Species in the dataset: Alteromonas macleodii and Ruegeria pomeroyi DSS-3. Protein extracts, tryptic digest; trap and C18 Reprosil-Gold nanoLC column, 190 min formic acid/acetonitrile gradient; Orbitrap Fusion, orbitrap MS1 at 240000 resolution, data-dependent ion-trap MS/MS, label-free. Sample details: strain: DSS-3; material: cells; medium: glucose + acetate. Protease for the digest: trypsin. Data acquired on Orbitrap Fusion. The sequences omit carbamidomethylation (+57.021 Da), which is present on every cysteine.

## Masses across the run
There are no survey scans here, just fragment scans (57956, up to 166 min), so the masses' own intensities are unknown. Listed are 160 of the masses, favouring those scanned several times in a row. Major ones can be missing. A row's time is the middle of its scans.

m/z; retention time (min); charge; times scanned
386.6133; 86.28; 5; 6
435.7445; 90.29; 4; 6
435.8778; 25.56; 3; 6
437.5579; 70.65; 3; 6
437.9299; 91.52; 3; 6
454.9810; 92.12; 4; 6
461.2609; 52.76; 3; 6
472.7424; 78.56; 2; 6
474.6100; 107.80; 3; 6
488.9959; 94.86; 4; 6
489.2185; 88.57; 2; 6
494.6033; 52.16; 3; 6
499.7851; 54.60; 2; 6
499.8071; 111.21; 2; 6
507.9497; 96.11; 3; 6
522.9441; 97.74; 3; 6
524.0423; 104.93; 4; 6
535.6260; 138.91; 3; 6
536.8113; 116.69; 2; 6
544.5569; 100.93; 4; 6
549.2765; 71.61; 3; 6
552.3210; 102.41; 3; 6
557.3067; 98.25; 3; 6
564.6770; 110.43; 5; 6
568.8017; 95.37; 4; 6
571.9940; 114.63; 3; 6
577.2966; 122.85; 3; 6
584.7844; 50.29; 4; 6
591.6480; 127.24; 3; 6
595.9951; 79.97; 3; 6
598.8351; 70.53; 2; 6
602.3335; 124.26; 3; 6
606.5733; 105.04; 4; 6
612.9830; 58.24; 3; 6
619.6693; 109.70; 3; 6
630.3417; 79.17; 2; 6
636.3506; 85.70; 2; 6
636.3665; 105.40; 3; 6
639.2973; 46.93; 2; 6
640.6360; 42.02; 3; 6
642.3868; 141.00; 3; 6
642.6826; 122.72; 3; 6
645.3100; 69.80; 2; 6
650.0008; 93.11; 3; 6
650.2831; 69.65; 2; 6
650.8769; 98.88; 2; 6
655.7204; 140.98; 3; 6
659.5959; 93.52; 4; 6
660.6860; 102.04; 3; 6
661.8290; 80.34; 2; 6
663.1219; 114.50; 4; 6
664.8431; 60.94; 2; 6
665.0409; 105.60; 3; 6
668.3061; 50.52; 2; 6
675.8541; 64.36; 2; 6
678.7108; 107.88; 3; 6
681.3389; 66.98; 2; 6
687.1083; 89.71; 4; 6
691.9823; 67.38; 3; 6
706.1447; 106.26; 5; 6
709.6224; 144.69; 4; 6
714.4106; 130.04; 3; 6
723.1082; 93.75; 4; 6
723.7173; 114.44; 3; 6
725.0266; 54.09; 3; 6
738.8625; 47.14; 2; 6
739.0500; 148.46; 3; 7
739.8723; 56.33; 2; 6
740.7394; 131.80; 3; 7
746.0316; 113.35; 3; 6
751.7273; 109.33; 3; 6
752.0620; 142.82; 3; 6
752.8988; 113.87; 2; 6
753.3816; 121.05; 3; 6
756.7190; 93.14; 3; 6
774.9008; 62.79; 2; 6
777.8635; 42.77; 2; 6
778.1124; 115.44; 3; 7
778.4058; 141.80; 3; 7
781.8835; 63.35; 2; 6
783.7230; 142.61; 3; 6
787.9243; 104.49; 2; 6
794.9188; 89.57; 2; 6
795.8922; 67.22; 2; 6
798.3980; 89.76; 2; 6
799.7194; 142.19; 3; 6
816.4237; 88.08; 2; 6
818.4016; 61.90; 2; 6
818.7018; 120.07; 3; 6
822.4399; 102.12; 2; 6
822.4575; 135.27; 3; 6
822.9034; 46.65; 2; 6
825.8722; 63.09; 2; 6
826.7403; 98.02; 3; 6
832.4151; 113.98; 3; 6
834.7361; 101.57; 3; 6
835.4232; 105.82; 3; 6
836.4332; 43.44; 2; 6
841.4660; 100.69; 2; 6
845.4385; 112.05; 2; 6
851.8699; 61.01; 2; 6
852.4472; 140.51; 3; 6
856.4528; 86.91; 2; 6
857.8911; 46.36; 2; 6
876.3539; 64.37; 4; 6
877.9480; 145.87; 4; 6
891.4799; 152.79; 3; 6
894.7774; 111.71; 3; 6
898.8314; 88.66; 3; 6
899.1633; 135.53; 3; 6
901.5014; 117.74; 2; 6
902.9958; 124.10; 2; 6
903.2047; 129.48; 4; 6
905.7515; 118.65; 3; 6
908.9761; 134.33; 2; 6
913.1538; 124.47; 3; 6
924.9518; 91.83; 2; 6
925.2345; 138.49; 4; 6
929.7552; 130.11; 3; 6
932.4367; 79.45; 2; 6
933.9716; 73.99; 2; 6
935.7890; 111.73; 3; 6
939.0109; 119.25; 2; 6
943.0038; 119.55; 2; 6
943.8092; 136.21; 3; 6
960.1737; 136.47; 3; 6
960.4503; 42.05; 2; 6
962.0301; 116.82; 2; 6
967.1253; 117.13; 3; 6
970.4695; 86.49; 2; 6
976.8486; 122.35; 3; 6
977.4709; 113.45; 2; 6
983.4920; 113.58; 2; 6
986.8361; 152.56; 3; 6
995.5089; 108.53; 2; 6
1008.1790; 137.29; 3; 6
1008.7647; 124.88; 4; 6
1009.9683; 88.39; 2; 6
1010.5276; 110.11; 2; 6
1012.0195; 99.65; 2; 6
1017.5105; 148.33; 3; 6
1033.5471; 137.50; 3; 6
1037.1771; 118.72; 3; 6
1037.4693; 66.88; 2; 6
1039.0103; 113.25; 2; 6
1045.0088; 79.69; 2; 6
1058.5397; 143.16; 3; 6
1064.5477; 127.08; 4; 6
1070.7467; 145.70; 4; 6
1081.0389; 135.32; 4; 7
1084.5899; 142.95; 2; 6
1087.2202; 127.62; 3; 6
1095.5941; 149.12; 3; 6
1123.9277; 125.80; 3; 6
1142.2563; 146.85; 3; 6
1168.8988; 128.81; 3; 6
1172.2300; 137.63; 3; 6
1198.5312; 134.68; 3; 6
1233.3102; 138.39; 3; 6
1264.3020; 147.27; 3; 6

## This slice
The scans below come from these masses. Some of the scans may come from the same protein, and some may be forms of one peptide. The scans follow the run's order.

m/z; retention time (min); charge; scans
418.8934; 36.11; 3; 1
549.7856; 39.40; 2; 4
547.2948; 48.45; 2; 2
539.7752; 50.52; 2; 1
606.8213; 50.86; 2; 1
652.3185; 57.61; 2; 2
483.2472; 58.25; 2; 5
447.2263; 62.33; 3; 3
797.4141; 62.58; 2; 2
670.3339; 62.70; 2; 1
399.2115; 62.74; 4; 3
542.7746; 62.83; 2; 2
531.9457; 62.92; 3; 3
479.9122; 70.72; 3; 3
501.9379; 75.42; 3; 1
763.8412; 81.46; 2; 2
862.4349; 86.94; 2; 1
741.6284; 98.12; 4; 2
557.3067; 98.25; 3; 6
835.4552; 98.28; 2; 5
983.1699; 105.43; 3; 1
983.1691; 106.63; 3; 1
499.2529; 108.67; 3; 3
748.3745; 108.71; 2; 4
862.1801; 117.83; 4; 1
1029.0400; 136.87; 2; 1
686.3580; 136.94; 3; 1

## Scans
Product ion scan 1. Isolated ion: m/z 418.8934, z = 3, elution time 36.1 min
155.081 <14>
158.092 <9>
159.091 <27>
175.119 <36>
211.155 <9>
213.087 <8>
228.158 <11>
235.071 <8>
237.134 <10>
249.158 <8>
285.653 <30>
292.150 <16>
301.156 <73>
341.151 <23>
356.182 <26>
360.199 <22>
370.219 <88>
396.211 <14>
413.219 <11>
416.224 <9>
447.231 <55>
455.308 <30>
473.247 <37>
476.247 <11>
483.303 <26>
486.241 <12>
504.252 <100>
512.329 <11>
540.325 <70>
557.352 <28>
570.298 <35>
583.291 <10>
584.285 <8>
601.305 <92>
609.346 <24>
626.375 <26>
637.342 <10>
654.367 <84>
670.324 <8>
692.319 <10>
Explained peaks:
155.081 → PG internal
158.092 → y1-NH3
175.119 → y1
292.150 → y6-H2O^2
301.156 → y6^2
360.199 → y3
370.219 → b3
396.211 → b8-NH3^2
413.219 → precursor-NH3^3
447.231 → y4
455.308 → a4
483.303 → b4
486.241 → y5-H2O
504.252 → y5
512.329 → a5
540.325 → b5
583.291 → y6-H2O
601.305 → y6
626.375 → a6
637.342 → b6-NH3
654.367 → b6
Suggested sequence: RVNIGNPGSGQR
Estimated confidence: 0.99

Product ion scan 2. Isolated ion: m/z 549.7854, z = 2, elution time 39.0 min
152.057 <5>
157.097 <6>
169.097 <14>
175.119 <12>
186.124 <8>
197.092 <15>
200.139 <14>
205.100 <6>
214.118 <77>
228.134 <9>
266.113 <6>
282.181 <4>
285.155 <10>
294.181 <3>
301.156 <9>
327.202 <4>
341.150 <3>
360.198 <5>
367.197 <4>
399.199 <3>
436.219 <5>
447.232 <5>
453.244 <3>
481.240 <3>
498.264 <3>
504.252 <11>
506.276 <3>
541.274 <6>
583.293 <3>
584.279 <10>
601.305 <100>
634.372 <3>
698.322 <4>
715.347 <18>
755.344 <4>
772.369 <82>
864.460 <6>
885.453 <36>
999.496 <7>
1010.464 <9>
Compared with scan 1, the neutral mass is about 156.10 Da lighter. Recurring here: scan 1's y1, y3, y4, y5, y6 and y6^2. Shifted by that mass: that scan's b3 to 214.118 (b2 here), b4 to 327.202 (b3 here), b6 to 498.264 (b5 here).
Explained peaks:
175.119 → y1
186.124 → a2
197.092 → b2-NH3
200.139 → NI-CO internal
214.118 → b2
228.134 → NI internal
285.155 → NIG internal
301.156 → y6^2
327.202 → b3
360.198 → y3
367.197 → b4-NH3
399.199 → NIGN internal
447.232 → y4
481.240 → b5-NH3
498.264 → b5
504.252 → y5
541.274 → precursor-NH3^2
583.293 → y6-H2O
584.279 → y6-NH3
601.305 → y6
698.322 → y7-NH3
715.347 → y7
755.344 → y8-NH3
772.369 → y8
885.453 → y9
999.496 → y10
Suggested sequence: VNIGNPGSGQR
Estimated confidence: 0.99

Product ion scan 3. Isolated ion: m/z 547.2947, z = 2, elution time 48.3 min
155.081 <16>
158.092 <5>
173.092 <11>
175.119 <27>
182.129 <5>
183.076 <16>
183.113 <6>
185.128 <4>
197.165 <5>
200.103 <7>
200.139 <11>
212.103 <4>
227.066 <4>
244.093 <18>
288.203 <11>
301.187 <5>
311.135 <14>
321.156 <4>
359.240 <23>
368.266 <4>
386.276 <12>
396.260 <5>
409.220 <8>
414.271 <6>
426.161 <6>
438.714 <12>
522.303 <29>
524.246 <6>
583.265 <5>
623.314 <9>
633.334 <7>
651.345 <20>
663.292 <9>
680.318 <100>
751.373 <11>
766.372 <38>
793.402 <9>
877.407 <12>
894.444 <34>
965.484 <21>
Explained peaks:
155.081 → PG internal
158.092 → y1-NH3
173.092 → AT internal
175.119 → y1
182.129 → b2-H2O
183.113 → b2-NH3
200.139 → b2
212.103 → PGG internal
301.187 → b3
321.156 → y2-NH3
386.276 → a4
396.260 → b4-H2O
414.271 → b4
583.265 → y5
663.292 → y6-NH3
680.318 → y6
793.402 → y7
894.444 → y8
965.484 → y9
Suggested sequence: KATIPGGMYR
Estimated confidence: 0.99
Probable second peptide in the scan: EAQDEYALR/2 at m/z 547.76, with y2 288.203, y3 359.240, y4 522.303, y5 651.345, y6 766.372

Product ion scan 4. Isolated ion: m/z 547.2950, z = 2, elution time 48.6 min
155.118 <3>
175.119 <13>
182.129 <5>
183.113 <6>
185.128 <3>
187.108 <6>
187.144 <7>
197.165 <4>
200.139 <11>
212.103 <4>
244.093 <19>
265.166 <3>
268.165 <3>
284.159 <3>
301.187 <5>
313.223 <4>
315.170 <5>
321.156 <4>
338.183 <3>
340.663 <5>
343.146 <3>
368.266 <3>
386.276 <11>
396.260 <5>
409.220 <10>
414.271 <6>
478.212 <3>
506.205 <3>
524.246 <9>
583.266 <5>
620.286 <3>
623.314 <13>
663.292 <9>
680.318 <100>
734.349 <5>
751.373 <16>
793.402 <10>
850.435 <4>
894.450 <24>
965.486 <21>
Same precursor as scan 3 and at about the same time. The peaks in common include scan 3's b3, b4, y1, y5, y6, y7, y8 and y9.
Explained peaks:
175.119 → y1
182.129 → b2-H2O
183.113 → b2-NH3
200.139 → b2
212.103 → PGG internal
268.165 → IPG internal
284.159 → b3-NH3
301.187 → b3
321.156 → y2-NH3
338.183 → y2
340.663 → y6^2
343.146 → PGGM internal
386.276 → a4
396.260 → b4-H2O
414.271 → b4
506.205 → PGGMY internal
583.266 → y5
663.292 → y6-NH3
680.318 → y6
793.402 → y7
894.450 → y8
965.486 → y9
Suggested sequence: KATIPGGMYR
Estimated confidence: 0.99

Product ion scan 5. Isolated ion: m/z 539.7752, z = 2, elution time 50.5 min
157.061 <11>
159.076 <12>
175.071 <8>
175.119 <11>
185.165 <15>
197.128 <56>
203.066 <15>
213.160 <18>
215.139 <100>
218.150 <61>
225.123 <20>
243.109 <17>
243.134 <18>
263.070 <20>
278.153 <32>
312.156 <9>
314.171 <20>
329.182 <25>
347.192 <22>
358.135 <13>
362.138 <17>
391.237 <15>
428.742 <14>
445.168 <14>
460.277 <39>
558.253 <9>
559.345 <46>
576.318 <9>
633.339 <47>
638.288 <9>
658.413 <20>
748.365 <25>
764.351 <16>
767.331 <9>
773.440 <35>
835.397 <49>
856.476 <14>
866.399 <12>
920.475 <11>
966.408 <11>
Explained peaks:
159.076 → b2
218.150 → y2
314.171 → DVV internal
329.182 → y3-H2O
347.192 → y3
362.138 → M[Oxidation]DV internal
460.277 → y4
559.345 → y5
658.413 → y6
773.440 → y7
856.476 → y8-CH4SO
920.475 → y8
Suggested sequence: GTM[Oxidation]DVVLEAK
Estimated confidence: 0.99
Probable second peptide in the scan: ELSDGGQIMK/2 at m/z 539.27, with b2 243.134, y2 278.153, y3 391.237, y5 576.318, y6 633.339, y7 748.365, y8 835.397

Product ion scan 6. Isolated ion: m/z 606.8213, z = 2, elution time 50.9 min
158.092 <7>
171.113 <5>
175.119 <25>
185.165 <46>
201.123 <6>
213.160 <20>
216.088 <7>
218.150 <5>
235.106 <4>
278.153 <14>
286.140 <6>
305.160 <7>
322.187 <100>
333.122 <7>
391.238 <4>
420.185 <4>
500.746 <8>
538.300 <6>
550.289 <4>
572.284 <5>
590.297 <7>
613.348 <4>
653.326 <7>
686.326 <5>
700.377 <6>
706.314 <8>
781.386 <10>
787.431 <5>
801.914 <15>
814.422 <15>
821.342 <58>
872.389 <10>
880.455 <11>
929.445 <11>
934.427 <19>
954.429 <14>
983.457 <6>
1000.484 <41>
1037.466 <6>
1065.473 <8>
Explained peaks:
185.165 → a2
213.160 → b2
286.140 → VAD internal
500.746 → y8^2
613.348 → y4
700.377 → y5
814.422 → y6
929.445 → y7
983.457 → y8-NH3
1000.484 → y8
Suggested sequence: LVADNSFYRK
Estimated confidence: 0.99
Probable second peptide in the scan: AAERYDDIMK/2 at m/z 606.29, with y2 278.153, y3 391.238, b6 706.314, b7 821.342, b8 934.427, b9 1065.473

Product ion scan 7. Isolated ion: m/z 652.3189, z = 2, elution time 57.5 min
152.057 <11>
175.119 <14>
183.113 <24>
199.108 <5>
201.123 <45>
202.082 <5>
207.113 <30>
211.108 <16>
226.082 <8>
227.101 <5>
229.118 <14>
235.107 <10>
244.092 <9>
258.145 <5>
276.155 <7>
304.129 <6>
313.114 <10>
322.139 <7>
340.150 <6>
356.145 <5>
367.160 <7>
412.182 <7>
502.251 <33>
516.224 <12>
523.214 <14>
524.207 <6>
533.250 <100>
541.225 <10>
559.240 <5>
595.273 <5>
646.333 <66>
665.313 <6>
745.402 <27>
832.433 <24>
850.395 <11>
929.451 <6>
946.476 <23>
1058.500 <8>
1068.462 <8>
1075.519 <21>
Explained peaks:
175.119 → y1
199.108 → PT internal
201.123 → a2
202.082 → NS internal
211.108 → b2-H2O
226.082 → EN-H2O internal
229.118 → b2
244.092 → EN internal
340.150 → b3-H2O
516.224 → y4-NH3
533.250 → y4
541.225 → b5-H2O
559.240 → b5
646.333 → y5
745.402 → y6
832.433 → y7
929.451 → y8-NH3
946.476 → y8
1058.500 → y9-NH3
1075.519 → y9
Suggested sequence: EVENSVLPTCR
Estimated confidence: 0.99
Probable second peptide in the scan: AYSMANYPEEK/2 at m/z 651.79, with b2 235.107, y2 276.155, b3 322.139, y4 502.251, y5 665.313, y7 850.395, y9 1068.462

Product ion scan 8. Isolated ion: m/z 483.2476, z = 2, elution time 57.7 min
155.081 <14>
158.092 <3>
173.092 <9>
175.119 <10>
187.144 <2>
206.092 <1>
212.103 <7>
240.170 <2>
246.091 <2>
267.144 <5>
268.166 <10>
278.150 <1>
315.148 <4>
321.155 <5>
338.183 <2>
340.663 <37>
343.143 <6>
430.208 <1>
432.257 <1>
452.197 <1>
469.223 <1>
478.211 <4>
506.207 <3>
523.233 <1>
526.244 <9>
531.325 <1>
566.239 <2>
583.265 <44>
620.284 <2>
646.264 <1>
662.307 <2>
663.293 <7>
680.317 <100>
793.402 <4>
Against scan 3, this peptide measures about 128.09 Da lighter. Recurring here: that scan's y1, y5, y6 and y7. Shifted by that mass: scan 3's b3 to 173.092 (b2 here).
Explained peaks:
155.081 → b2-H2O
158.092 → y1-NH3
173.092 → b2
175.119 → y1
212.103 → PGG internal
246.091 → GGM internal
268.166 → b3-H2O
321.155 → y2-NH3
338.183 → y2
340.663 → y6^2
343.143 → PGGM internal
452.197 → y3-NH3
469.223 → y3
506.207 → PGGMY internal
526.244 → y4
566.239 → y5-NH3
583.265 → y5
663.293 → y6-NH3
680.317 → y6
793.402 → y7
Suggested sequence: ATIPGGMYR
Estimated confidence: 0.99

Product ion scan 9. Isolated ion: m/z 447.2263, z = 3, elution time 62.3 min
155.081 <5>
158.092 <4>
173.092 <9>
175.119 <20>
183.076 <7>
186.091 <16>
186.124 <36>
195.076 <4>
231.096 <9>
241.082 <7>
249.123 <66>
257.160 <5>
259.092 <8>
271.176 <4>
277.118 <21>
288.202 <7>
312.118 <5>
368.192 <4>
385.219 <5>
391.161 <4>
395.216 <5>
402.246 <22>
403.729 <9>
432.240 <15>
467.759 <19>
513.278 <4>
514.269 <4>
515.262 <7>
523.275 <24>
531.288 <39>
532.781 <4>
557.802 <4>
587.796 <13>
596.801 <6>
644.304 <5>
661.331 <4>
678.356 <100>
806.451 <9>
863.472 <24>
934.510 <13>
Explained peaks:
158.092 → y1-NH3
175.119 → y1
186.124 → GK internal
231.096 → EE-CO internal
241.082 → EE-H2O internal
249.123 → a2
257.160 → AGK internal
259.092 → EE internal
271.176 → y2-NH3
277.118 → b2
288.202 → y2
385.219 → y3-NH3
391.161 → FEN internal
395.216 → y6-NH3^2
402.246 → y3
403.729 → y6^2
432.240 → y7^2
467.759 → y8^2
513.278 → y4-H2O
523.275 → y9-H2O^2
531.288 → y4
587.796 → y10-H2O^2
596.801 → y10^2
644.304 → b6-H2O
661.331 → y5-NH3
678.356 → y5
806.451 → y6
863.472 → y7
934.510 → y8
Suggested sequence: FEEAGKFENLR
Estimated confidence: 0.99

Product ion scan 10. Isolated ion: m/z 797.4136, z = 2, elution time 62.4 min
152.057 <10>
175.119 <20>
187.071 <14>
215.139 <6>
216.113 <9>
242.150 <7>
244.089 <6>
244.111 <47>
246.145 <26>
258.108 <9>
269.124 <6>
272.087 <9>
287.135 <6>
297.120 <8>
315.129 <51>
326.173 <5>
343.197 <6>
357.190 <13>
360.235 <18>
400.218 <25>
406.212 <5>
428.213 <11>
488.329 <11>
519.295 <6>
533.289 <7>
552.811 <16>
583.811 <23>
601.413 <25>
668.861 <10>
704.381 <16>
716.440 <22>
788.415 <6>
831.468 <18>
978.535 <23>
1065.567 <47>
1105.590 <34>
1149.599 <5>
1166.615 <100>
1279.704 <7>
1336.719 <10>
Explained peaks:
175.119 → y1
187.071 → b2
215.139 → IT internal
242.150 → AGI internal
258.108 → b3
287.135 → a4
297.120 → b4-H2O
315.129 → b4
343.197 → AGIT internal
360.235 → y3
400.218 → a5
428.213 → b5
488.329 → y4
533.289 → y9^2
583.811 → y10^2
601.413 → y5
668.861 → y12^2
704.381 → y13^2
716.440 → y6
788.415 → precursor-H2O^2
831.468 → y7
978.535 → y8
1065.567 → y9
1166.615 → y10
1279.704 → y11
1336.719 → y12
Suggested sequence: ADAGITSFDDLKGKR
Estimated confidence: 0.99

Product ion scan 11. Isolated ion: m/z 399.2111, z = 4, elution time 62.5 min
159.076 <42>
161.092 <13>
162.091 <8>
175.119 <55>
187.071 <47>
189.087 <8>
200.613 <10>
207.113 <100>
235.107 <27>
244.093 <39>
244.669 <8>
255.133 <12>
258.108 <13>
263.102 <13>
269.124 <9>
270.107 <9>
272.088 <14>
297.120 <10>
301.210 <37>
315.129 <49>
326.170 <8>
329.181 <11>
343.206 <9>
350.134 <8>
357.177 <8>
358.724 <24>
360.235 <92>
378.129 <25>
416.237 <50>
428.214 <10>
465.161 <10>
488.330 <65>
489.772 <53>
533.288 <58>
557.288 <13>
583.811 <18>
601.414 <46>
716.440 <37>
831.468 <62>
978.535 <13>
The same neutral mass as scan 10, in a different charge state and at about the same time. The peaks in common include scan 10's y3, y4, y5, y6, y7, y8, y9^2 and y10^2.
Explained peaks:
159.076 → a2
161.092 → TS-CO internal
175.119 → y1
187.071 → b2
189.087 → TS internal
207.113 → SF-CO internal
235.107 → SF internal
244.093 → DAG internal
244.669 → y4^2
258.108 → b3
263.102 → FD internal
297.120 → b4-H2O
301.210 → y5^2
315.129 → b4
343.206 → y3-NH3
350.134 → SFD internal
357.177 → DAGI internal
358.724 → y6^2
360.235 → y3
378.129 → FDD internal
416.237 → y7^2
428.214 → b5
465.161 → SFDD internal
488.330 → y4
489.772 → y8^2
533.288 → y9^2
583.811 → y10^2
601.414 → y5
716.440 → y6
831.468 → y7
978.535 → y8
Suggested sequence: ADAGITSFDDLKGKR
Estimated confidence: 0.99

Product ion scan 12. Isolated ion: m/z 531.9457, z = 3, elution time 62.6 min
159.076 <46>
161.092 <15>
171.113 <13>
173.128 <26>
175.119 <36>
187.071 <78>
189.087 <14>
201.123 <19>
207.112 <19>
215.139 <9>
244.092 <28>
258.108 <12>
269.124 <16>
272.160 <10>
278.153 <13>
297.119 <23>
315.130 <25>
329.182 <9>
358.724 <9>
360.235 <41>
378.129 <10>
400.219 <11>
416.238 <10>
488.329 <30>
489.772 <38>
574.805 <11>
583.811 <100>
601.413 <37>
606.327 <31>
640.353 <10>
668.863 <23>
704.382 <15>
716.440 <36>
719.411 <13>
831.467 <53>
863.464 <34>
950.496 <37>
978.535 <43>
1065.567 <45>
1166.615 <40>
The same neutral mass as scan 11, at another charge and at about the same time. The peaks in common include that scan's y5, y6, y6^2, y7, y7^2, y8, y8^2 and y10^2.
Explained peaks:
159.076 → a2
161.092 → TS-CO internal
171.113 → GI internal
175.119 → y1
187.071 → b2
189.087 → TS internal
215.139 → IT internal
244.092 → DAG internal
258.108 → b3
272.160 → GIT internal
297.119 → b4-H2O
315.130 → b4
358.724 → y6^2
360.235 → y3
378.129 → FDD internal
416.238 → y7^2
488.329 → y4
489.772 → y8^2
574.805 → y10-H2O^2
583.811 → y10^2
601.413 → y5
640.353 → y11^2
668.863 → y12^2
704.382 → y13^2
716.440 → y6
831.467 → y7
978.535 → y8
1065.567 → y9
1166.615 → y10
Suggested sequence: ADAGITSFDDLKGKR
Estimated confidence: 0.99

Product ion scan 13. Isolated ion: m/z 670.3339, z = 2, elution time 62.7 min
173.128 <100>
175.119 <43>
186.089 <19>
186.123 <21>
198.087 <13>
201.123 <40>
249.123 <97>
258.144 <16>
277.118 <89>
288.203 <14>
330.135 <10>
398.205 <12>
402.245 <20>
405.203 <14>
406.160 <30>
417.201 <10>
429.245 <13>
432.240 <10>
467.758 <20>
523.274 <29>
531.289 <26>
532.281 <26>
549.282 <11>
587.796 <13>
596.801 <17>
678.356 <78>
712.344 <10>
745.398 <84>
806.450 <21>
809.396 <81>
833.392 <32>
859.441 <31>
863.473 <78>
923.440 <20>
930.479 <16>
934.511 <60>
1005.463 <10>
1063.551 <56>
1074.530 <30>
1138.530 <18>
Same neutral mass as scan 9, at another charge and at about the same time. Shared peaks include that scan's y4, y5, y6, y7, y7^2, y8, y8^2 and y10^2.
Explained peaks:
175.119 → y1
186.123 → GK internal
249.123 → a2
277.118 → b2
288.203 → y2
402.245 → y3
406.160 → b3
432.240 → y7^2
467.758 → y8^2
523.274 → y9-H2O^2
531.289 → y4
532.281 → y9^2
587.796 → y10-H2O^2
596.801 → y10^2
678.356 → y5
806.450 → y6
863.473 → y7
934.511 → y8
1063.551 → y9
Suggested sequence: FEEAGKFENLR
Estimated confidence: 0.99

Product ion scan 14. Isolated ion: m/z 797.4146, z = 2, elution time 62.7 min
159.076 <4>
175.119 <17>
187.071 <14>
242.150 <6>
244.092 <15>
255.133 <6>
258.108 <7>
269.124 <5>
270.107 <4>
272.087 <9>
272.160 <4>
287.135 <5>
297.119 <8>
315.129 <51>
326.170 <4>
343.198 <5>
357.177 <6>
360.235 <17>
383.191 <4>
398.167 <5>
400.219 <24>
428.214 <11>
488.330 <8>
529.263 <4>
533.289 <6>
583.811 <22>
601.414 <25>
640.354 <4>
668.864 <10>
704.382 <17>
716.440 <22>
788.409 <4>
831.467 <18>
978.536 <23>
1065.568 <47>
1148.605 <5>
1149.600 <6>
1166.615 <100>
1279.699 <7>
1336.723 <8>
Same neutral mass as scan 12, at another charge and at about the same time. Recurring here: scan 12's y7, y8, y9, y10, y10^2, y11^2, y12^2 and y13^2.
Explained peaks:
159.076 → a2
175.119 → y1
187.071 → b2
242.150 → AGI internal
244.092 → DAG internal
258.108 → b3
272.160 → GIT internal
287.135 → a4
297.119 → b4-H2O
315.129 → b4
343.198 → AGIT internal
357.177 → DAGI internal
360.235 → y3
400.219 → a5
428.214 → b5
488.330 → y4
529.263 → b6
533.289 → y9^2
583.811 → y10^2
601.414 → y5
640.354 → y11^2
668.864 → y12^2
704.382 → y13^2
716.440 → y6
788.409 → precursor-H2O^2
831.467 → y7
978.536 → y8
1065.568 → y9
1148.605 → y10-H2O
1149.600 → y10-H2O M+1
1166.615 → y10
1279.699 → y11
1336.723 → y12
Suggested sequence: ADAGITSFDDLKGKR
Estimated confidence: 0.99

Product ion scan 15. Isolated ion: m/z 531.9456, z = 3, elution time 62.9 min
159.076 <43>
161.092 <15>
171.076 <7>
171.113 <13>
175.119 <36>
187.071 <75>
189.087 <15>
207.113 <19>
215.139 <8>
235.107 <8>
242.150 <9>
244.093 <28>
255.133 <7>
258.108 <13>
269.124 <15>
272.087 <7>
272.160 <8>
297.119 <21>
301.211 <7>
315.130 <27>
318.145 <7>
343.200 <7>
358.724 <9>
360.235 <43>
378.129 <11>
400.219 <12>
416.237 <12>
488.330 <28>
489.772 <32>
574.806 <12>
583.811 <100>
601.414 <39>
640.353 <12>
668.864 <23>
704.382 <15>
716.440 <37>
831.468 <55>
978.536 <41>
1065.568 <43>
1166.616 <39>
Same precursor as scan 12 and at about the same time. Shared peaks include that scan's y8, y8^2, y9, y10, y10^2, y11^2, y12^2 and y13^2.
Explained peaks:
159.076 → a2
161.092 → TS-CO internal
171.076 → TS-H2O internal
171.113 → GI internal
175.119 → y1
187.071 → b2
189.087 → TS internal
207.113 → SF-CO internal
215.139 → IT internal
235.107 → SF internal
242.150 → AGI internal
244.093 → DAG internal
258.108 → b3
272.160 → GIT internal
297.119 → b4-H2O
301.211 → y5^2
315.130 → b4
343.200 → AGIT internal
358.724 → y6^2
360.235 → y3
378.129 → FDD internal
416.237 → y7^2
488.330 → y4
489.772 → y8^2
574.806 → y10-H2O^2
583.811 → y10^2
601.414 → y5
640.353 → y11^2
668.864 → y12^2
704.382 → y13^2
716.440 → y6
831.468 → y7
978.536 → y8
1065.568 → y9
1166.616 → y10
Suggested sequence: ADAGITSFDDLKGKR
Estimated confidence: 0.99

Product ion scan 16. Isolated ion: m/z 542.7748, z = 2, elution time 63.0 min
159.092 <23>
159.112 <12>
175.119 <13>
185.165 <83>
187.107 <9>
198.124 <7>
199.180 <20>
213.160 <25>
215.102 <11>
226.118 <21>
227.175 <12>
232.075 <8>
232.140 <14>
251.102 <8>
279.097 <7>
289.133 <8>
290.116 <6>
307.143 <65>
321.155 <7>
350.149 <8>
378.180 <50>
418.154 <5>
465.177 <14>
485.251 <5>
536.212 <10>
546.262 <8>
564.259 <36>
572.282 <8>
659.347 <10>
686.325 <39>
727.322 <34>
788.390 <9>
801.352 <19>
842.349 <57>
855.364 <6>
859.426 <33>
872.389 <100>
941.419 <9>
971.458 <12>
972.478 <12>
Compared with scan 6, the neutral mass is about 128.09 Da lighter. Shared peaks include that scan's b2. Shifted by that mass: that scan's y4 to 485.251 (y3 here), y5 to 572.282 (y4 here), y6 to 686.325 (y5 here), y7 to 801.352 (y6 here), y8 to 872.389 (y7 here).
Explained peaks:
175.119 → y1
185.165 → a2
213.160 → b2
321.155 → y2-NH3
485.251 → y3
572.282 → y4
686.325 → y5
801.352 → y6
855.364 → y7-NH3
872.389 → y7
971.458 → y8
Suggested sequence: LVADNSFYR
Estimated confidence: 0.99
Probable second peptide in the scan: GSVDYWACK/2 at m/z 543.24, with y2 307.143, y3 378.180, y4 564.259, y5 727.322, y6 842.349, y7 941.419

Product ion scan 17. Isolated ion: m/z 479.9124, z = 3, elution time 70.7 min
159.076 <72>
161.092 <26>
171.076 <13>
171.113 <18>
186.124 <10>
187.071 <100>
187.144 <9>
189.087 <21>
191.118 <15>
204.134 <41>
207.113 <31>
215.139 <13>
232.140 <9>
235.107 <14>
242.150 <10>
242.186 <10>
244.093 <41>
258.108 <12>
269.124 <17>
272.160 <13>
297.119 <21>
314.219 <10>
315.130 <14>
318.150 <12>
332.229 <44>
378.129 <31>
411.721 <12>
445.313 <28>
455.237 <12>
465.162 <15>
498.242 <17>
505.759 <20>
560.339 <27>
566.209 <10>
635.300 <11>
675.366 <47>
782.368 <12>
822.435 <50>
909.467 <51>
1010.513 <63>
Relative to scan 10, the neutral mass is about 156.10 Da lighter. Shared peaks include that scan's b2, b3 and b4. Shifted by that mass: that scan's y3 to 204.134 (y2 here), y4 to 332.229 (y3 here), y5 to 445.313 (y4 here), y6 to 560.339 (y5 here), y7 to 675.366 (y6 here).
Explained peaks:
159.076 → a2
161.092 → TS-CO internal
171.076 → TS-H2O internal
171.113 → GI internal
186.124 → y2-H2O
187.071 → b2
187.144 → IT-CO internal
189.087 → TS internal
204.134 → y2
207.113 → SF-CO internal
215.139 → IT internal
235.107 → SF internal
242.150 → AGI internal
242.186 → LK internal
244.093 → DAG internal
258.108 → b3
272.160 → y5-NH3^2
297.119 → b4-H2O
314.219 → y3-H2O
315.130 → b4
332.229 → y3
378.129 → FDD internal
411.721 → y7^2
445.313 → y4
455.237 → y8^2
465.162 → SFDD internal
505.759 → y9^2
560.339 → y5
675.366 → y6
822.435 → y7
909.467 → y8
1010.513 → y9
Suggested sequence: ADAGITSFDDLKGK
Estimated confidence: 0.99

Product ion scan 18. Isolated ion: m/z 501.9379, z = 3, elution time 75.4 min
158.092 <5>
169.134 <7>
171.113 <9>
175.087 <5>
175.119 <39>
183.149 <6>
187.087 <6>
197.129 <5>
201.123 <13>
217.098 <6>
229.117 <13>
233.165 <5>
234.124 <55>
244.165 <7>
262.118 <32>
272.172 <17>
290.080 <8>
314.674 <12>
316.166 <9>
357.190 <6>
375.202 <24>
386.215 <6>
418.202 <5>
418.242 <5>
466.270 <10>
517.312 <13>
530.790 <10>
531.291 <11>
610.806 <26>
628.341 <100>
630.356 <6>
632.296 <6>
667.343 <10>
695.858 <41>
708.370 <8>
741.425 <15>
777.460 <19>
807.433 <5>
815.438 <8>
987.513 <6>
Explained peaks:
158.092 → y1-NH3
171.113 → b2
175.119 → y1
466.270 → y8^2
530.790 → y9^2
610.806 → y10^2
667.343 → y11^2
695.858 → y12^2
815.438 → y7-NH3
Suggested sequence: IGLCEVSAETLRR
Estimated confidence: 0.99
Probable second peptide in the scan: NFIPLGADR/2 at m/z 501.77, with b2 262.118, b3 375.202, y4 418.202, y5 531.291, y6 628.341, y7 741.425

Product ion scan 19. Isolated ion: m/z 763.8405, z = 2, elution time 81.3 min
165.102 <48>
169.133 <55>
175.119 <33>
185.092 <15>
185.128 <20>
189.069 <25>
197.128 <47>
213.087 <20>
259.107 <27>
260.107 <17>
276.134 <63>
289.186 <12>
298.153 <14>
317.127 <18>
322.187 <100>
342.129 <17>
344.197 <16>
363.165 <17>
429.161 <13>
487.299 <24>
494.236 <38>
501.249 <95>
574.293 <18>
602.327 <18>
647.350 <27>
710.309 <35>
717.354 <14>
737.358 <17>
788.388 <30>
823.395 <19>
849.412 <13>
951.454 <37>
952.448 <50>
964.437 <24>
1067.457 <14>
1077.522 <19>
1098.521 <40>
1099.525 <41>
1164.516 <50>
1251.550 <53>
Explained peaks:
175.119 → y1
259.107 → b2-NH3
276.134 → b2
322.187 → y2
342.129 → PDE internal
363.165 → b3
429.161 → SPDE internal
494.236 → y4
710.309 → y6
823.395 → y7
1067.457 → y9
1164.516 → y10
1251.550 → y11
Suggested sequence: FQSPDEITDGDFR
Estimated confidence: 0.99

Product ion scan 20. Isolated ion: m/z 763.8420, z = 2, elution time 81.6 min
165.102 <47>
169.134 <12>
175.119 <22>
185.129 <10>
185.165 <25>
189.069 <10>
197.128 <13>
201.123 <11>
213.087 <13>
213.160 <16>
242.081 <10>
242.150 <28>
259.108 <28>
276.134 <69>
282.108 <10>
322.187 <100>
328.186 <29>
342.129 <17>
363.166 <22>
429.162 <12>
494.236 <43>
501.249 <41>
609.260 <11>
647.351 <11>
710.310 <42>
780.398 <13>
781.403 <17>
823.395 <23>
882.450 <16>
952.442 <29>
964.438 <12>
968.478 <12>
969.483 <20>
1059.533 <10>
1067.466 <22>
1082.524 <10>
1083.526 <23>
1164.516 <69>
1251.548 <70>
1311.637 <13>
Same precursor as scan 19 and at about the same time. The peaks in common include that scan's y1, y2, y4, y6, y7, y9, y10 and y11.
Explained peaks:
175.119 → y1
213.087 → PD internal
259.108 → b2-NH3
276.134 → b2
322.187 → y2
342.129 → PDE internal
363.166 → b3
429.162 → SPDE internal
494.236 → y4
609.260 → y5
710.310 → y6
823.395 → y7
952.442 → y8
1067.466 → y9
1164.516 → y10
1251.548 → y11
Suggested sequence: FQSPDEITDGDFR
Estimated confidence: 0.99

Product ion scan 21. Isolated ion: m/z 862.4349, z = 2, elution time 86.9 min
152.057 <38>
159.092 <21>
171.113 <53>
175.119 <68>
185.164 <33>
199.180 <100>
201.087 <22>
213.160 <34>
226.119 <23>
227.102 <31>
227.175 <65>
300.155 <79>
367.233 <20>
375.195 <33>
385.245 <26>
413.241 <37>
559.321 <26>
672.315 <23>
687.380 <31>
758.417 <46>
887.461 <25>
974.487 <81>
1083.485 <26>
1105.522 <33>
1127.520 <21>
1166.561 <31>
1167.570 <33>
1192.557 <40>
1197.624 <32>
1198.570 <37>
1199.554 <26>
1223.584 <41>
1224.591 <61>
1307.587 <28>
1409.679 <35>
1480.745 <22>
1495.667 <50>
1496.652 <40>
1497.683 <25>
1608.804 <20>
Explained peaks:
171.113 → b2
226.119 → y2-H2O
227.102 → y2-NH3
300.155 → b3
385.245 → a4
413.241 → b4
1127.520 → y10
1197.624 → b11
1198.570 → y11
1480.745 → b14
1608.804 → b15
Suggested sequence: VAELIATMRPDPDAQP
Estimated confidence: 0.99

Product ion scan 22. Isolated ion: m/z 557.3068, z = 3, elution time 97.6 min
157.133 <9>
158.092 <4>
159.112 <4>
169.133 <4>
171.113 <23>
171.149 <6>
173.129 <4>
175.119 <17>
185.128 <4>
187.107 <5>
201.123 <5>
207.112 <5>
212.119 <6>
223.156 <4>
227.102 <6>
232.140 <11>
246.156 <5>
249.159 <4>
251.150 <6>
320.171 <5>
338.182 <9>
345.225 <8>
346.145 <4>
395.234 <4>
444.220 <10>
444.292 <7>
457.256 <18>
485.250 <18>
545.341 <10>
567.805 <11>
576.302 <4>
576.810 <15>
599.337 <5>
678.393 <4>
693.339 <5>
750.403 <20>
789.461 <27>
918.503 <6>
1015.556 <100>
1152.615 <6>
Explained peaks:
158.092 → y1-NH3
171.113 → b2
173.129 → SI-CO internal
175.119 → y1
201.123 → SI internal
223.156 → IH-CO internal
227.102 → PE internal
246.156 → y2
251.150 → IH internal
320.171 → SIH-H2O internal
338.182 → SIH internal
345.225 → y3
395.234 → y7^2
444.292 → y4
485.250 → FSIH internal
545.341 → y5
567.805 → y10-H2O^2
576.810 → y10^2
750.403 → y13^2
789.461 → y7
918.503 → y8
1015.556 → y9
1152.615 → y10
Suggested sequence: AVFSIHPEPFTVVAR
Estimated confidence: 0.99

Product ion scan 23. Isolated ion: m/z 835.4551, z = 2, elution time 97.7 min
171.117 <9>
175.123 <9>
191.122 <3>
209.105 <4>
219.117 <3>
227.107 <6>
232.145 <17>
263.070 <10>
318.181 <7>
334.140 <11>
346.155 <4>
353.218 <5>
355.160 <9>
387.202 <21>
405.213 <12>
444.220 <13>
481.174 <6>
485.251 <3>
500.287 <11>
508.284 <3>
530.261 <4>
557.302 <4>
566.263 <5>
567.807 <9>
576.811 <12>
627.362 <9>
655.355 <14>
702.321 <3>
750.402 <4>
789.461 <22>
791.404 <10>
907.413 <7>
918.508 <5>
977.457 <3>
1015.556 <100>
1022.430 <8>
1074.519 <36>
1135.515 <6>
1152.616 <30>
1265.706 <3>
The same neutral mass as scan 22, in a different charge state and at about the same time. The peaks in common include scan 22's y7, y8, y9, y10, y10^2 and y13^2.
Explained peaks:
318.181 → b3
387.202 → b4-H2O
405.213 → b4
485.251 → FSIH internal
500.287 → b5-H2O
508.284 → y9^2
567.807 → y10-H2O^2
576.811 → y10^2
627.362 → a6
655.355 → b6
750.402 → y13^2
789.461 → y7
918.508 → y8
1015.556 → y9
1152.616 → y10
1265.706 → y11
Suggested sequence: AVFSIHPEPFTVVAR
Estimated confidence: 0.99
Probable second peptide in the scan: AFDM[Oxidation]LPADAYLPDGR/2 at m/z 834.39, with b3 334.140, y4 444.220, b4 481.174, y5 557.302, y7 791.404, y10 1074.519

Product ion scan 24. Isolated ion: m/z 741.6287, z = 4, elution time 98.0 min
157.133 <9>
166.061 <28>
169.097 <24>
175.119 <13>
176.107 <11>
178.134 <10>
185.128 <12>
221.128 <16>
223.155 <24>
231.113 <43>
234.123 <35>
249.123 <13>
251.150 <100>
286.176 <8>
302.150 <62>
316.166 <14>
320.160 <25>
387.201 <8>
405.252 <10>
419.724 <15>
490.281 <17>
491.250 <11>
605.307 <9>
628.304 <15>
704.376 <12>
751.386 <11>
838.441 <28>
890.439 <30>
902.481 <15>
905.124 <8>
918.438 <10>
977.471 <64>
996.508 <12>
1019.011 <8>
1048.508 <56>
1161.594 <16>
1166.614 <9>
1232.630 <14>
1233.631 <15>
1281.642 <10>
Explained peaks:
223.155 → a2
251.150 → b2
316.166 → PAF internal
387.201 → PAFA internal
419.724 → y8^2
491.250 → y5
628.304 → y6
751.386 → b7
838.441 → y8
890.439 → b16-H2O^2
905.124 → y26^3
996.508 → y10
1019.011 → b19-H2O^2
1166.614 → y12
1281.642 → y13
Suggested sequence: LHPAFANLTEAEM[Oxidation]IKDGLSAPLHSGAEK
Estimated confidence: 0.90
Probable second peptide in the scan: FTALASGEVDMLAR/2 at m/z 740.88, with y1 175.119, b2 249.123, b3 320.160, y4 490.281, y5 605.307, y6 704.376, y9 977.471, y10 1048.508, y11 1161.594, y12 1232.630

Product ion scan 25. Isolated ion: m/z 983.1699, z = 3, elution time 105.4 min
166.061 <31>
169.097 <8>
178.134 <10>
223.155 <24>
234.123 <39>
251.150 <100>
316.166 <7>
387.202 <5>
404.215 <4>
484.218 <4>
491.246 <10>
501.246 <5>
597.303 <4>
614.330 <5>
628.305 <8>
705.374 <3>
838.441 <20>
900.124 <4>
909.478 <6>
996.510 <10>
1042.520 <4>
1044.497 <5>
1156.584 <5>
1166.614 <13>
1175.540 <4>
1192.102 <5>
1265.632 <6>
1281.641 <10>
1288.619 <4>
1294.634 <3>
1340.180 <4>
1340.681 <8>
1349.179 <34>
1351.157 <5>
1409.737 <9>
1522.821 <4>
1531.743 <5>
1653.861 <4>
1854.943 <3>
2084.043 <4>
Relative to scan 24, the neutral mass is about 16.00 Da lighter. The peaks in common include that scan's b2, y5, y6, y8, y10, y12 and y13.
Explained peaks:
169.097 → PA internal
223.155 → a2
251.150 → b2
316.166 → PAF internal
387.202 → PAFA internal
404.215 → y4
491.246 → y5
501.246 → PAFAN internal
614.330 → PAFANL internal
628.305 → y6
705.374 → y14^2
838.441 → y8
909.478 → y9
996.510 → y10
1042.520 → y20^2
1166.614 → y12
1281.641 → y13
1294.634 → b12
1340.180 → y26-H2O^2
1340.681 → y26-H2O^2 M+1
1349.179 → y26^2
1409.737 → y14
1522.821 → y15
1653.861 → y16
2084.043 → y20
Suggested sequence: LHPAFANLTEAEMIKDGLSAPLHSGAEK
Estimated confidence: 0.90

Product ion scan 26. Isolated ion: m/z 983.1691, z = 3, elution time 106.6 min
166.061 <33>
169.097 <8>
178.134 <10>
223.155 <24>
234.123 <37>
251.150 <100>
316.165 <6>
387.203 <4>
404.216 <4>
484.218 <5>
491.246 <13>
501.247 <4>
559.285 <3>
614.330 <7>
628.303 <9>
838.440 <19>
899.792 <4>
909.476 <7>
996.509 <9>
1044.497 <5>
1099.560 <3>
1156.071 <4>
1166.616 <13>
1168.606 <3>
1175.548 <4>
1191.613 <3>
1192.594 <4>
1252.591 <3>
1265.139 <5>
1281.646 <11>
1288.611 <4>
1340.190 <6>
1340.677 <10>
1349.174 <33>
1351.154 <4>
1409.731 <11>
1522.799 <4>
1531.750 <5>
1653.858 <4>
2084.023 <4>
The same precursor as scan 25. Shared peaks include scan 25's y10, y12, y13, y14, y15, y16, y20 and y26^2.
Explained peaks:
169.097 → PA internal
223.155 → a2
251.150 → b2
316.165 → PAF internal
387.203 → PAFA internal
404.216 → y4
491.246 → y5
501.247 → PAFAN internal
614.330 → PAFANL internal
628.303 → y6
838.440 → y8
899.792 → y26^3
909.476 → y9
996.509 → y10
1156.071 → y22^2
1166.616 → y12
1191.613 → y23^2
1265.139 → y24^2
1281.646 → y13
1340.190 → y26-H2O^2
1340.677 → y26-NH3^2
1349.174 → y26^2
1409.731 → y14
1522.799 → y15
1653.858 → y16
2084.023 → y20
Suggested sequence: LHPAFANLTEAEMIKDGLSAPLHSGAEK
Estimated confidence: 0.99

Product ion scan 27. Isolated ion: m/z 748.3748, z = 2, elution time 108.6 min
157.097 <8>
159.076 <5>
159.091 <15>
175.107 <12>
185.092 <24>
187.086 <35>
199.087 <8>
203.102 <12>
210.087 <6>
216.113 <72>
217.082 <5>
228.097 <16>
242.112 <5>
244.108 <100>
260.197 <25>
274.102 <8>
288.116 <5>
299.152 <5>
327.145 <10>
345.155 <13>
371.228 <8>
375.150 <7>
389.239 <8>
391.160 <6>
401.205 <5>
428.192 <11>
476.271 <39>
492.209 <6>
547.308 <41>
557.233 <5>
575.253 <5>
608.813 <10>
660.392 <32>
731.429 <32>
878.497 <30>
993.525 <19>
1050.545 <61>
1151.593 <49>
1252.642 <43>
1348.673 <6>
Explained peaks:
159.076 → TG internal
159.091 → imm W
175.107 → TT-CO internal
185.092 → TT-H2O internal
203.102 → TT internal
216.113 → a2
217.082 → SE internal
244.108 → b2
260.197 → y2
274.102 → TGD internal
327.145 → b3-H2O
345.155 → b3
371.228 → y3-H2O
375.150 → TTGD internal
389.239 → y3
391.160 → GDFA internal
401.205 → LASE internal
428.192 → b4-H2O
476.271 → y4
547.308 → y5
660.392 → y6
731.429 → y7
878.497 → y8
993.525 → y9
1050.545 → y10
1151.593 → y11
1252.642 → y12
Suggested sequence: GWTTGDFALASELK
Estimated confidence: 0.99

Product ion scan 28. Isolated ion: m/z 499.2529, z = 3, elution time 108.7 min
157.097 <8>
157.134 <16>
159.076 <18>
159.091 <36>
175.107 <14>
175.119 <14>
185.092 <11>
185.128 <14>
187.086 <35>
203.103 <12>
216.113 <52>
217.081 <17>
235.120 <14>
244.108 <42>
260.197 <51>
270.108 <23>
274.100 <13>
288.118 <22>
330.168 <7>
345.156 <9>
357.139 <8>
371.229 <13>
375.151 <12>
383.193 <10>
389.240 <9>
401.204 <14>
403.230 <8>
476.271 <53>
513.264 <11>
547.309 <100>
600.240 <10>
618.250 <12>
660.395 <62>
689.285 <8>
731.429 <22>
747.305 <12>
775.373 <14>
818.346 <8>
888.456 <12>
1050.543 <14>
The same neutral mass as scan 27, in a different charge state and at about the same time. Recurring here: scan 27's b3, y2, y3, y4, y5, y6, y7 and y10.
Explained peaks:
157.134 → AL-CO internal
159.076 → TG internal
159.091 → imm W
175.107 → TT-CO internal
185.092 → TT-H2O internal
185.128 → AL internal
203.103 → TT internal
216.113 → a2
217.081 → SE internal
244.108 → b2
260.197 → y2
270.108 → ASE-H2O internal
288.118 → ASE internal
330.168 → SEL internal
345.156 → b3
371.229 → y3-H2O
375.151 → TTGD internal
389.240 → y3
401.204 → LASE internal
476.271 → y4
547.309 → y5
600.240 → b6-H2O
618.250 → b6
660.395 → y6
731.429 → y7
747.305 → b7-H2O
818.346 → b8-H2O
1050.543 → y10
Suggested sequence: GWTTGDFALASELK
Estimated confidence: 0.99

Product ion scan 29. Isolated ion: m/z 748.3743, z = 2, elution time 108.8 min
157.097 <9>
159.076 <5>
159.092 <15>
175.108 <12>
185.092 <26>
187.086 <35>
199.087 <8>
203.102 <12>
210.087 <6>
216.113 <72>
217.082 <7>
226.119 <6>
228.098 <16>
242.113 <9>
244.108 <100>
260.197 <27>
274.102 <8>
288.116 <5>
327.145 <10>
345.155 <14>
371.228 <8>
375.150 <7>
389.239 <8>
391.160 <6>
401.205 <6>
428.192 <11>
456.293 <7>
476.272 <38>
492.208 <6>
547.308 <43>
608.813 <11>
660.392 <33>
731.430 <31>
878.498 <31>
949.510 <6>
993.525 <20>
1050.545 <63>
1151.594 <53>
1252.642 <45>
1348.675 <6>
Same precursor as scan 27 and at about the same time. Recurring here: that scan's y5, y6, y7, y8, y9, y10, y11 and y12.
Explained peaks:
159.076 → TG internal
159.092 → imm W
175.108 → TT-CO internal
185.092 → TT-H2O internal
203.102 → TT internal
216.113 → a2
217.082 → SE internal
244.108 → b2
260.197 → y2
274.102 → TGD internal
288.116 → ASE internal
327.145 → b3-H2O
345.155 → b3
371.228 → y3-H2O
375.150 → TTGD internal
389.239 → y3
391.160 → GDFA internal
401.205 → LASE internal
428.192 → b4-H2O
476.272 → y4
547.308 → y5
660.392 → y6
731.430 → y7
878.498 → y8
993.525 → y9
1050.545 → y10
1151.594 → y11
1252.642 → y12
Suggested sequence: GWTTGDFALASELK
Estimated confidence: 0.99

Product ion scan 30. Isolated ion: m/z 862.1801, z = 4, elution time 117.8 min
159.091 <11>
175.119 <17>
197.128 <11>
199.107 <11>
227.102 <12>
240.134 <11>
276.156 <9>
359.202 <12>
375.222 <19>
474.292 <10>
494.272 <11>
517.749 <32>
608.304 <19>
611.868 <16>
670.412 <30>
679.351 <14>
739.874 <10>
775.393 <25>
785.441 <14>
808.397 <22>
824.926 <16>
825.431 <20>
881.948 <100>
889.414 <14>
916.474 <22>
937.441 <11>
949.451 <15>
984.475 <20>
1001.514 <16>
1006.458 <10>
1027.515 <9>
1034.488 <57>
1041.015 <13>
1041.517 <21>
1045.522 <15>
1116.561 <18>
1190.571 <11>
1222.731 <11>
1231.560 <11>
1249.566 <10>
Explained peaks: -
Suggested sequence: no reliable match
A peptide near this m/z would explain some peaks: EVELHPEDAGLPVHPFEAIIGGTPEENATAFR/4 at m/z 861.43, with y1 175.119, y4 494.272, b5 608.304, y6 679.351, y7 808.397, y8 937.441, y9 1034.488, b11 1190.571

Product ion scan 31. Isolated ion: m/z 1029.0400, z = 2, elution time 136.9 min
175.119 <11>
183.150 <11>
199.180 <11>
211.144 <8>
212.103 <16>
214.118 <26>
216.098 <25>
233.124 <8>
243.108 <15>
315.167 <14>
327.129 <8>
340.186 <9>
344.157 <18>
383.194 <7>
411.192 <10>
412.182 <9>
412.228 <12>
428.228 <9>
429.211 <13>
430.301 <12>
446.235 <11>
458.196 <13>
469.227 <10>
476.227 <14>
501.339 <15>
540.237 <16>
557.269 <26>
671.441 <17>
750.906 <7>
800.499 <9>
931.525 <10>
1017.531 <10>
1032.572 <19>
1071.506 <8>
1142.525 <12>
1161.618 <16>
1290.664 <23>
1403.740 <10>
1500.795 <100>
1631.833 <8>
Explained peaks:
183.150 → PI-CO internal
211.144 → PI internal
214.118 → b2
216.098 → NT internal
243.108 → NQ internal
315.167 → b3
340.186 → PIE internal
344.157 → TNQ internal
411.192 → b4-H2O
412.182 → b4-NH3
429.211 → b4
430.301 → y4
458.196 → NTNQ internal
469.227 → PIEE internal
501.339 → y5
540.237 → b5-NH3
557.269 → b5
671.441 → y7
750.906 → y14^2
800.499 → y8
931.525 → y9
1032.572 → y10
1161.618 → y11
1290.664 → y12
1403.740 → y13
1500.795 → y14
Suggested sequence: VNTNQPIEETMEGLAALVK
Estimated confidence: 0.90

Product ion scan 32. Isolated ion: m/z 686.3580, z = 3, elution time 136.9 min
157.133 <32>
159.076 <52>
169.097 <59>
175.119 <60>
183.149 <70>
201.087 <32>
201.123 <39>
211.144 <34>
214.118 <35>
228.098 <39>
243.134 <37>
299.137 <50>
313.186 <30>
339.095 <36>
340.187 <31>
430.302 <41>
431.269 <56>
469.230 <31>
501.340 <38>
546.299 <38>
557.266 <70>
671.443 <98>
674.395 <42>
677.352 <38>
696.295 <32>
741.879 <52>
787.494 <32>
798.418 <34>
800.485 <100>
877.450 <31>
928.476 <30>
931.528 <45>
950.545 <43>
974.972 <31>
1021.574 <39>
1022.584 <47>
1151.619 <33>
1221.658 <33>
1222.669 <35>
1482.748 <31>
Same neutral mass as scan 31, in a different charge state and at about the same time. The peaks in common include that scan's b2, b5, y4, y5, y7, y8 and y9.
Explained peaks:
214.118 → b2
313.186 → GLAA internal
340.187 → PIE internal
430.302 → y4
469.230 → PIEE internal
501.340 → y5
557.266 → b5
671.443 → y7
800.485 → y8
931.528 → y9
Suggested sequence: VNTNQPIEETMEGLAALVK
Estimated confidence: 0.90

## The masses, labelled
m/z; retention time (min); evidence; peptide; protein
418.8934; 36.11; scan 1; RVNIGNPGSGQR; TRAP transporter solute receptor, TAXI family (Q5LRE3)
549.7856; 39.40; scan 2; VNIGNPGSGQR; TRAP transporter solute receptor, TAXI family (Q5LRE3)
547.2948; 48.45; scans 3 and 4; KATIPGGMYR; TRAP transporter solute receptor, TAXI family (Q5LRE3)
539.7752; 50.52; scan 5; GTM[Oxidation]DVVLEAK; TRAP transporter solute receptor, TAXI family (Q5LRE3)
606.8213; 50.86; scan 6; LVADNSFYRK; TRAP transporter solute receptor, TAXI family (Q5LRE3)
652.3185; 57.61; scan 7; EVENSVLPTCR; Oxidoreductase, aldo/keto reductase family (Q5LKN6)
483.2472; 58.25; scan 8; ATIPGGMYR; TRAP transporter solute receptor, TAXI family (Q5LRE3)
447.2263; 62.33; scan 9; FEEAGKFENLR; TRAP transporter solute receptor, TAXI family (Q5LRE3)
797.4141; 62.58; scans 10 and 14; ADAGITSFDDLKGKR; TRAP transporter solute receptor, TAXI family (Q5LRE3)
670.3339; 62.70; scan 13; FEEAGKFENLR; TRAP transporter solute receptor, TAXI family (Q5LRE3)
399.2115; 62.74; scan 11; ADAGITSFDDLKGKR; TRAP transporter solute receptor, TAXI family (Q5LRE3)
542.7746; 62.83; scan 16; LVADNSFYR; TRAP transporter solute receptor, TAXI family (Q5LRE3)
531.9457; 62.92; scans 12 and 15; ADAGITSFDDLKGKR; TRAP transporter solute receptor, TAXI family (Q5LRE3)
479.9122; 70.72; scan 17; ADAGITSFDDLKGK; TRAP transporter solute receptor, TAXI family (Q5LRE3)
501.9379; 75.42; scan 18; IGLCEVSAETLRR; Oxidoreductase, aldo/keto reductase family (Q5LKN6)
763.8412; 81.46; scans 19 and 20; FQSPDEITDGDFR; Oxidoreductase, aldo/keto reductase family (Q5LKN6)
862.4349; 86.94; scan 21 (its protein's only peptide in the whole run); VAELIATMRPDPDAQP; Lipoprotein (Q5LTC8) (rests on one peptide)
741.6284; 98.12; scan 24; LHPAFANLTEAEM[Oxidation]IKDGLSAPLHSGAEK; TRAP transporter solute receptor, TAXI family (Q5LRE3)
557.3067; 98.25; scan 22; AVFSIHPEPFTVVAR; TRAP transporter solute receptor, TAXI family (Q5LRE3)
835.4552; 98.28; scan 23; AVFSIHPEPFTVVAR; TRAP transporter solute receptor, TAXI family (Q5LRE3)
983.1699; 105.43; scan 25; LHPAFANLTEAEMIKDGLSAPLHSGAEK; TRAP transporter solute receptor, TAXI family (Q5LRE3)
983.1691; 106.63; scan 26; LHPAFANLTEAEMIKDGLSAPLHSGAEK; TRAP transporter solute receptor, TAXI family (Q5LRE3)
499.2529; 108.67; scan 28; GWTTGDFALASELK; TRAP transporter solute receptor, TAXI family (Q5LRE3)
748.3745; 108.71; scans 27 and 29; GWTTGDFALASELK; TRAP transporter solute receptor, TAXI family (Q5LRE3)
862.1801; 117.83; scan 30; unlabelled; -
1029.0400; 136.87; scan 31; VNTNQPIEETMEGLAALVK; Oxidoreductase, aldo/keto reductase family (Q5LKN6)
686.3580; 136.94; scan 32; VNTNQPIEETMEGLAALVK; Oxidoreductase, aldo/keto reductase family (Q5LKN6)

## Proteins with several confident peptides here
- Scans 1, 2, 3, 4, 5, 6, 8, 9, 10, 11, 12, 13, 14, 15, 16, 17, 22, 23, 24, 25, 26, 27, 28 and 29: 13 peptides of TRAP transporter solute receptor, TAXI family (SPO2187, Q5LRE3). These scans cover residues 112-187, 236-254 and 297-324 of its 333 residues.
- Scans 7, 18, 19, 20, 31 and 32: 4 peptides of Oxidoreductase, aldo/keto reductase family (SPOA0345, Q5LKN6). These scans cover residues 125-143, 150-162, 182-192 and 213-225 of its 327 residues.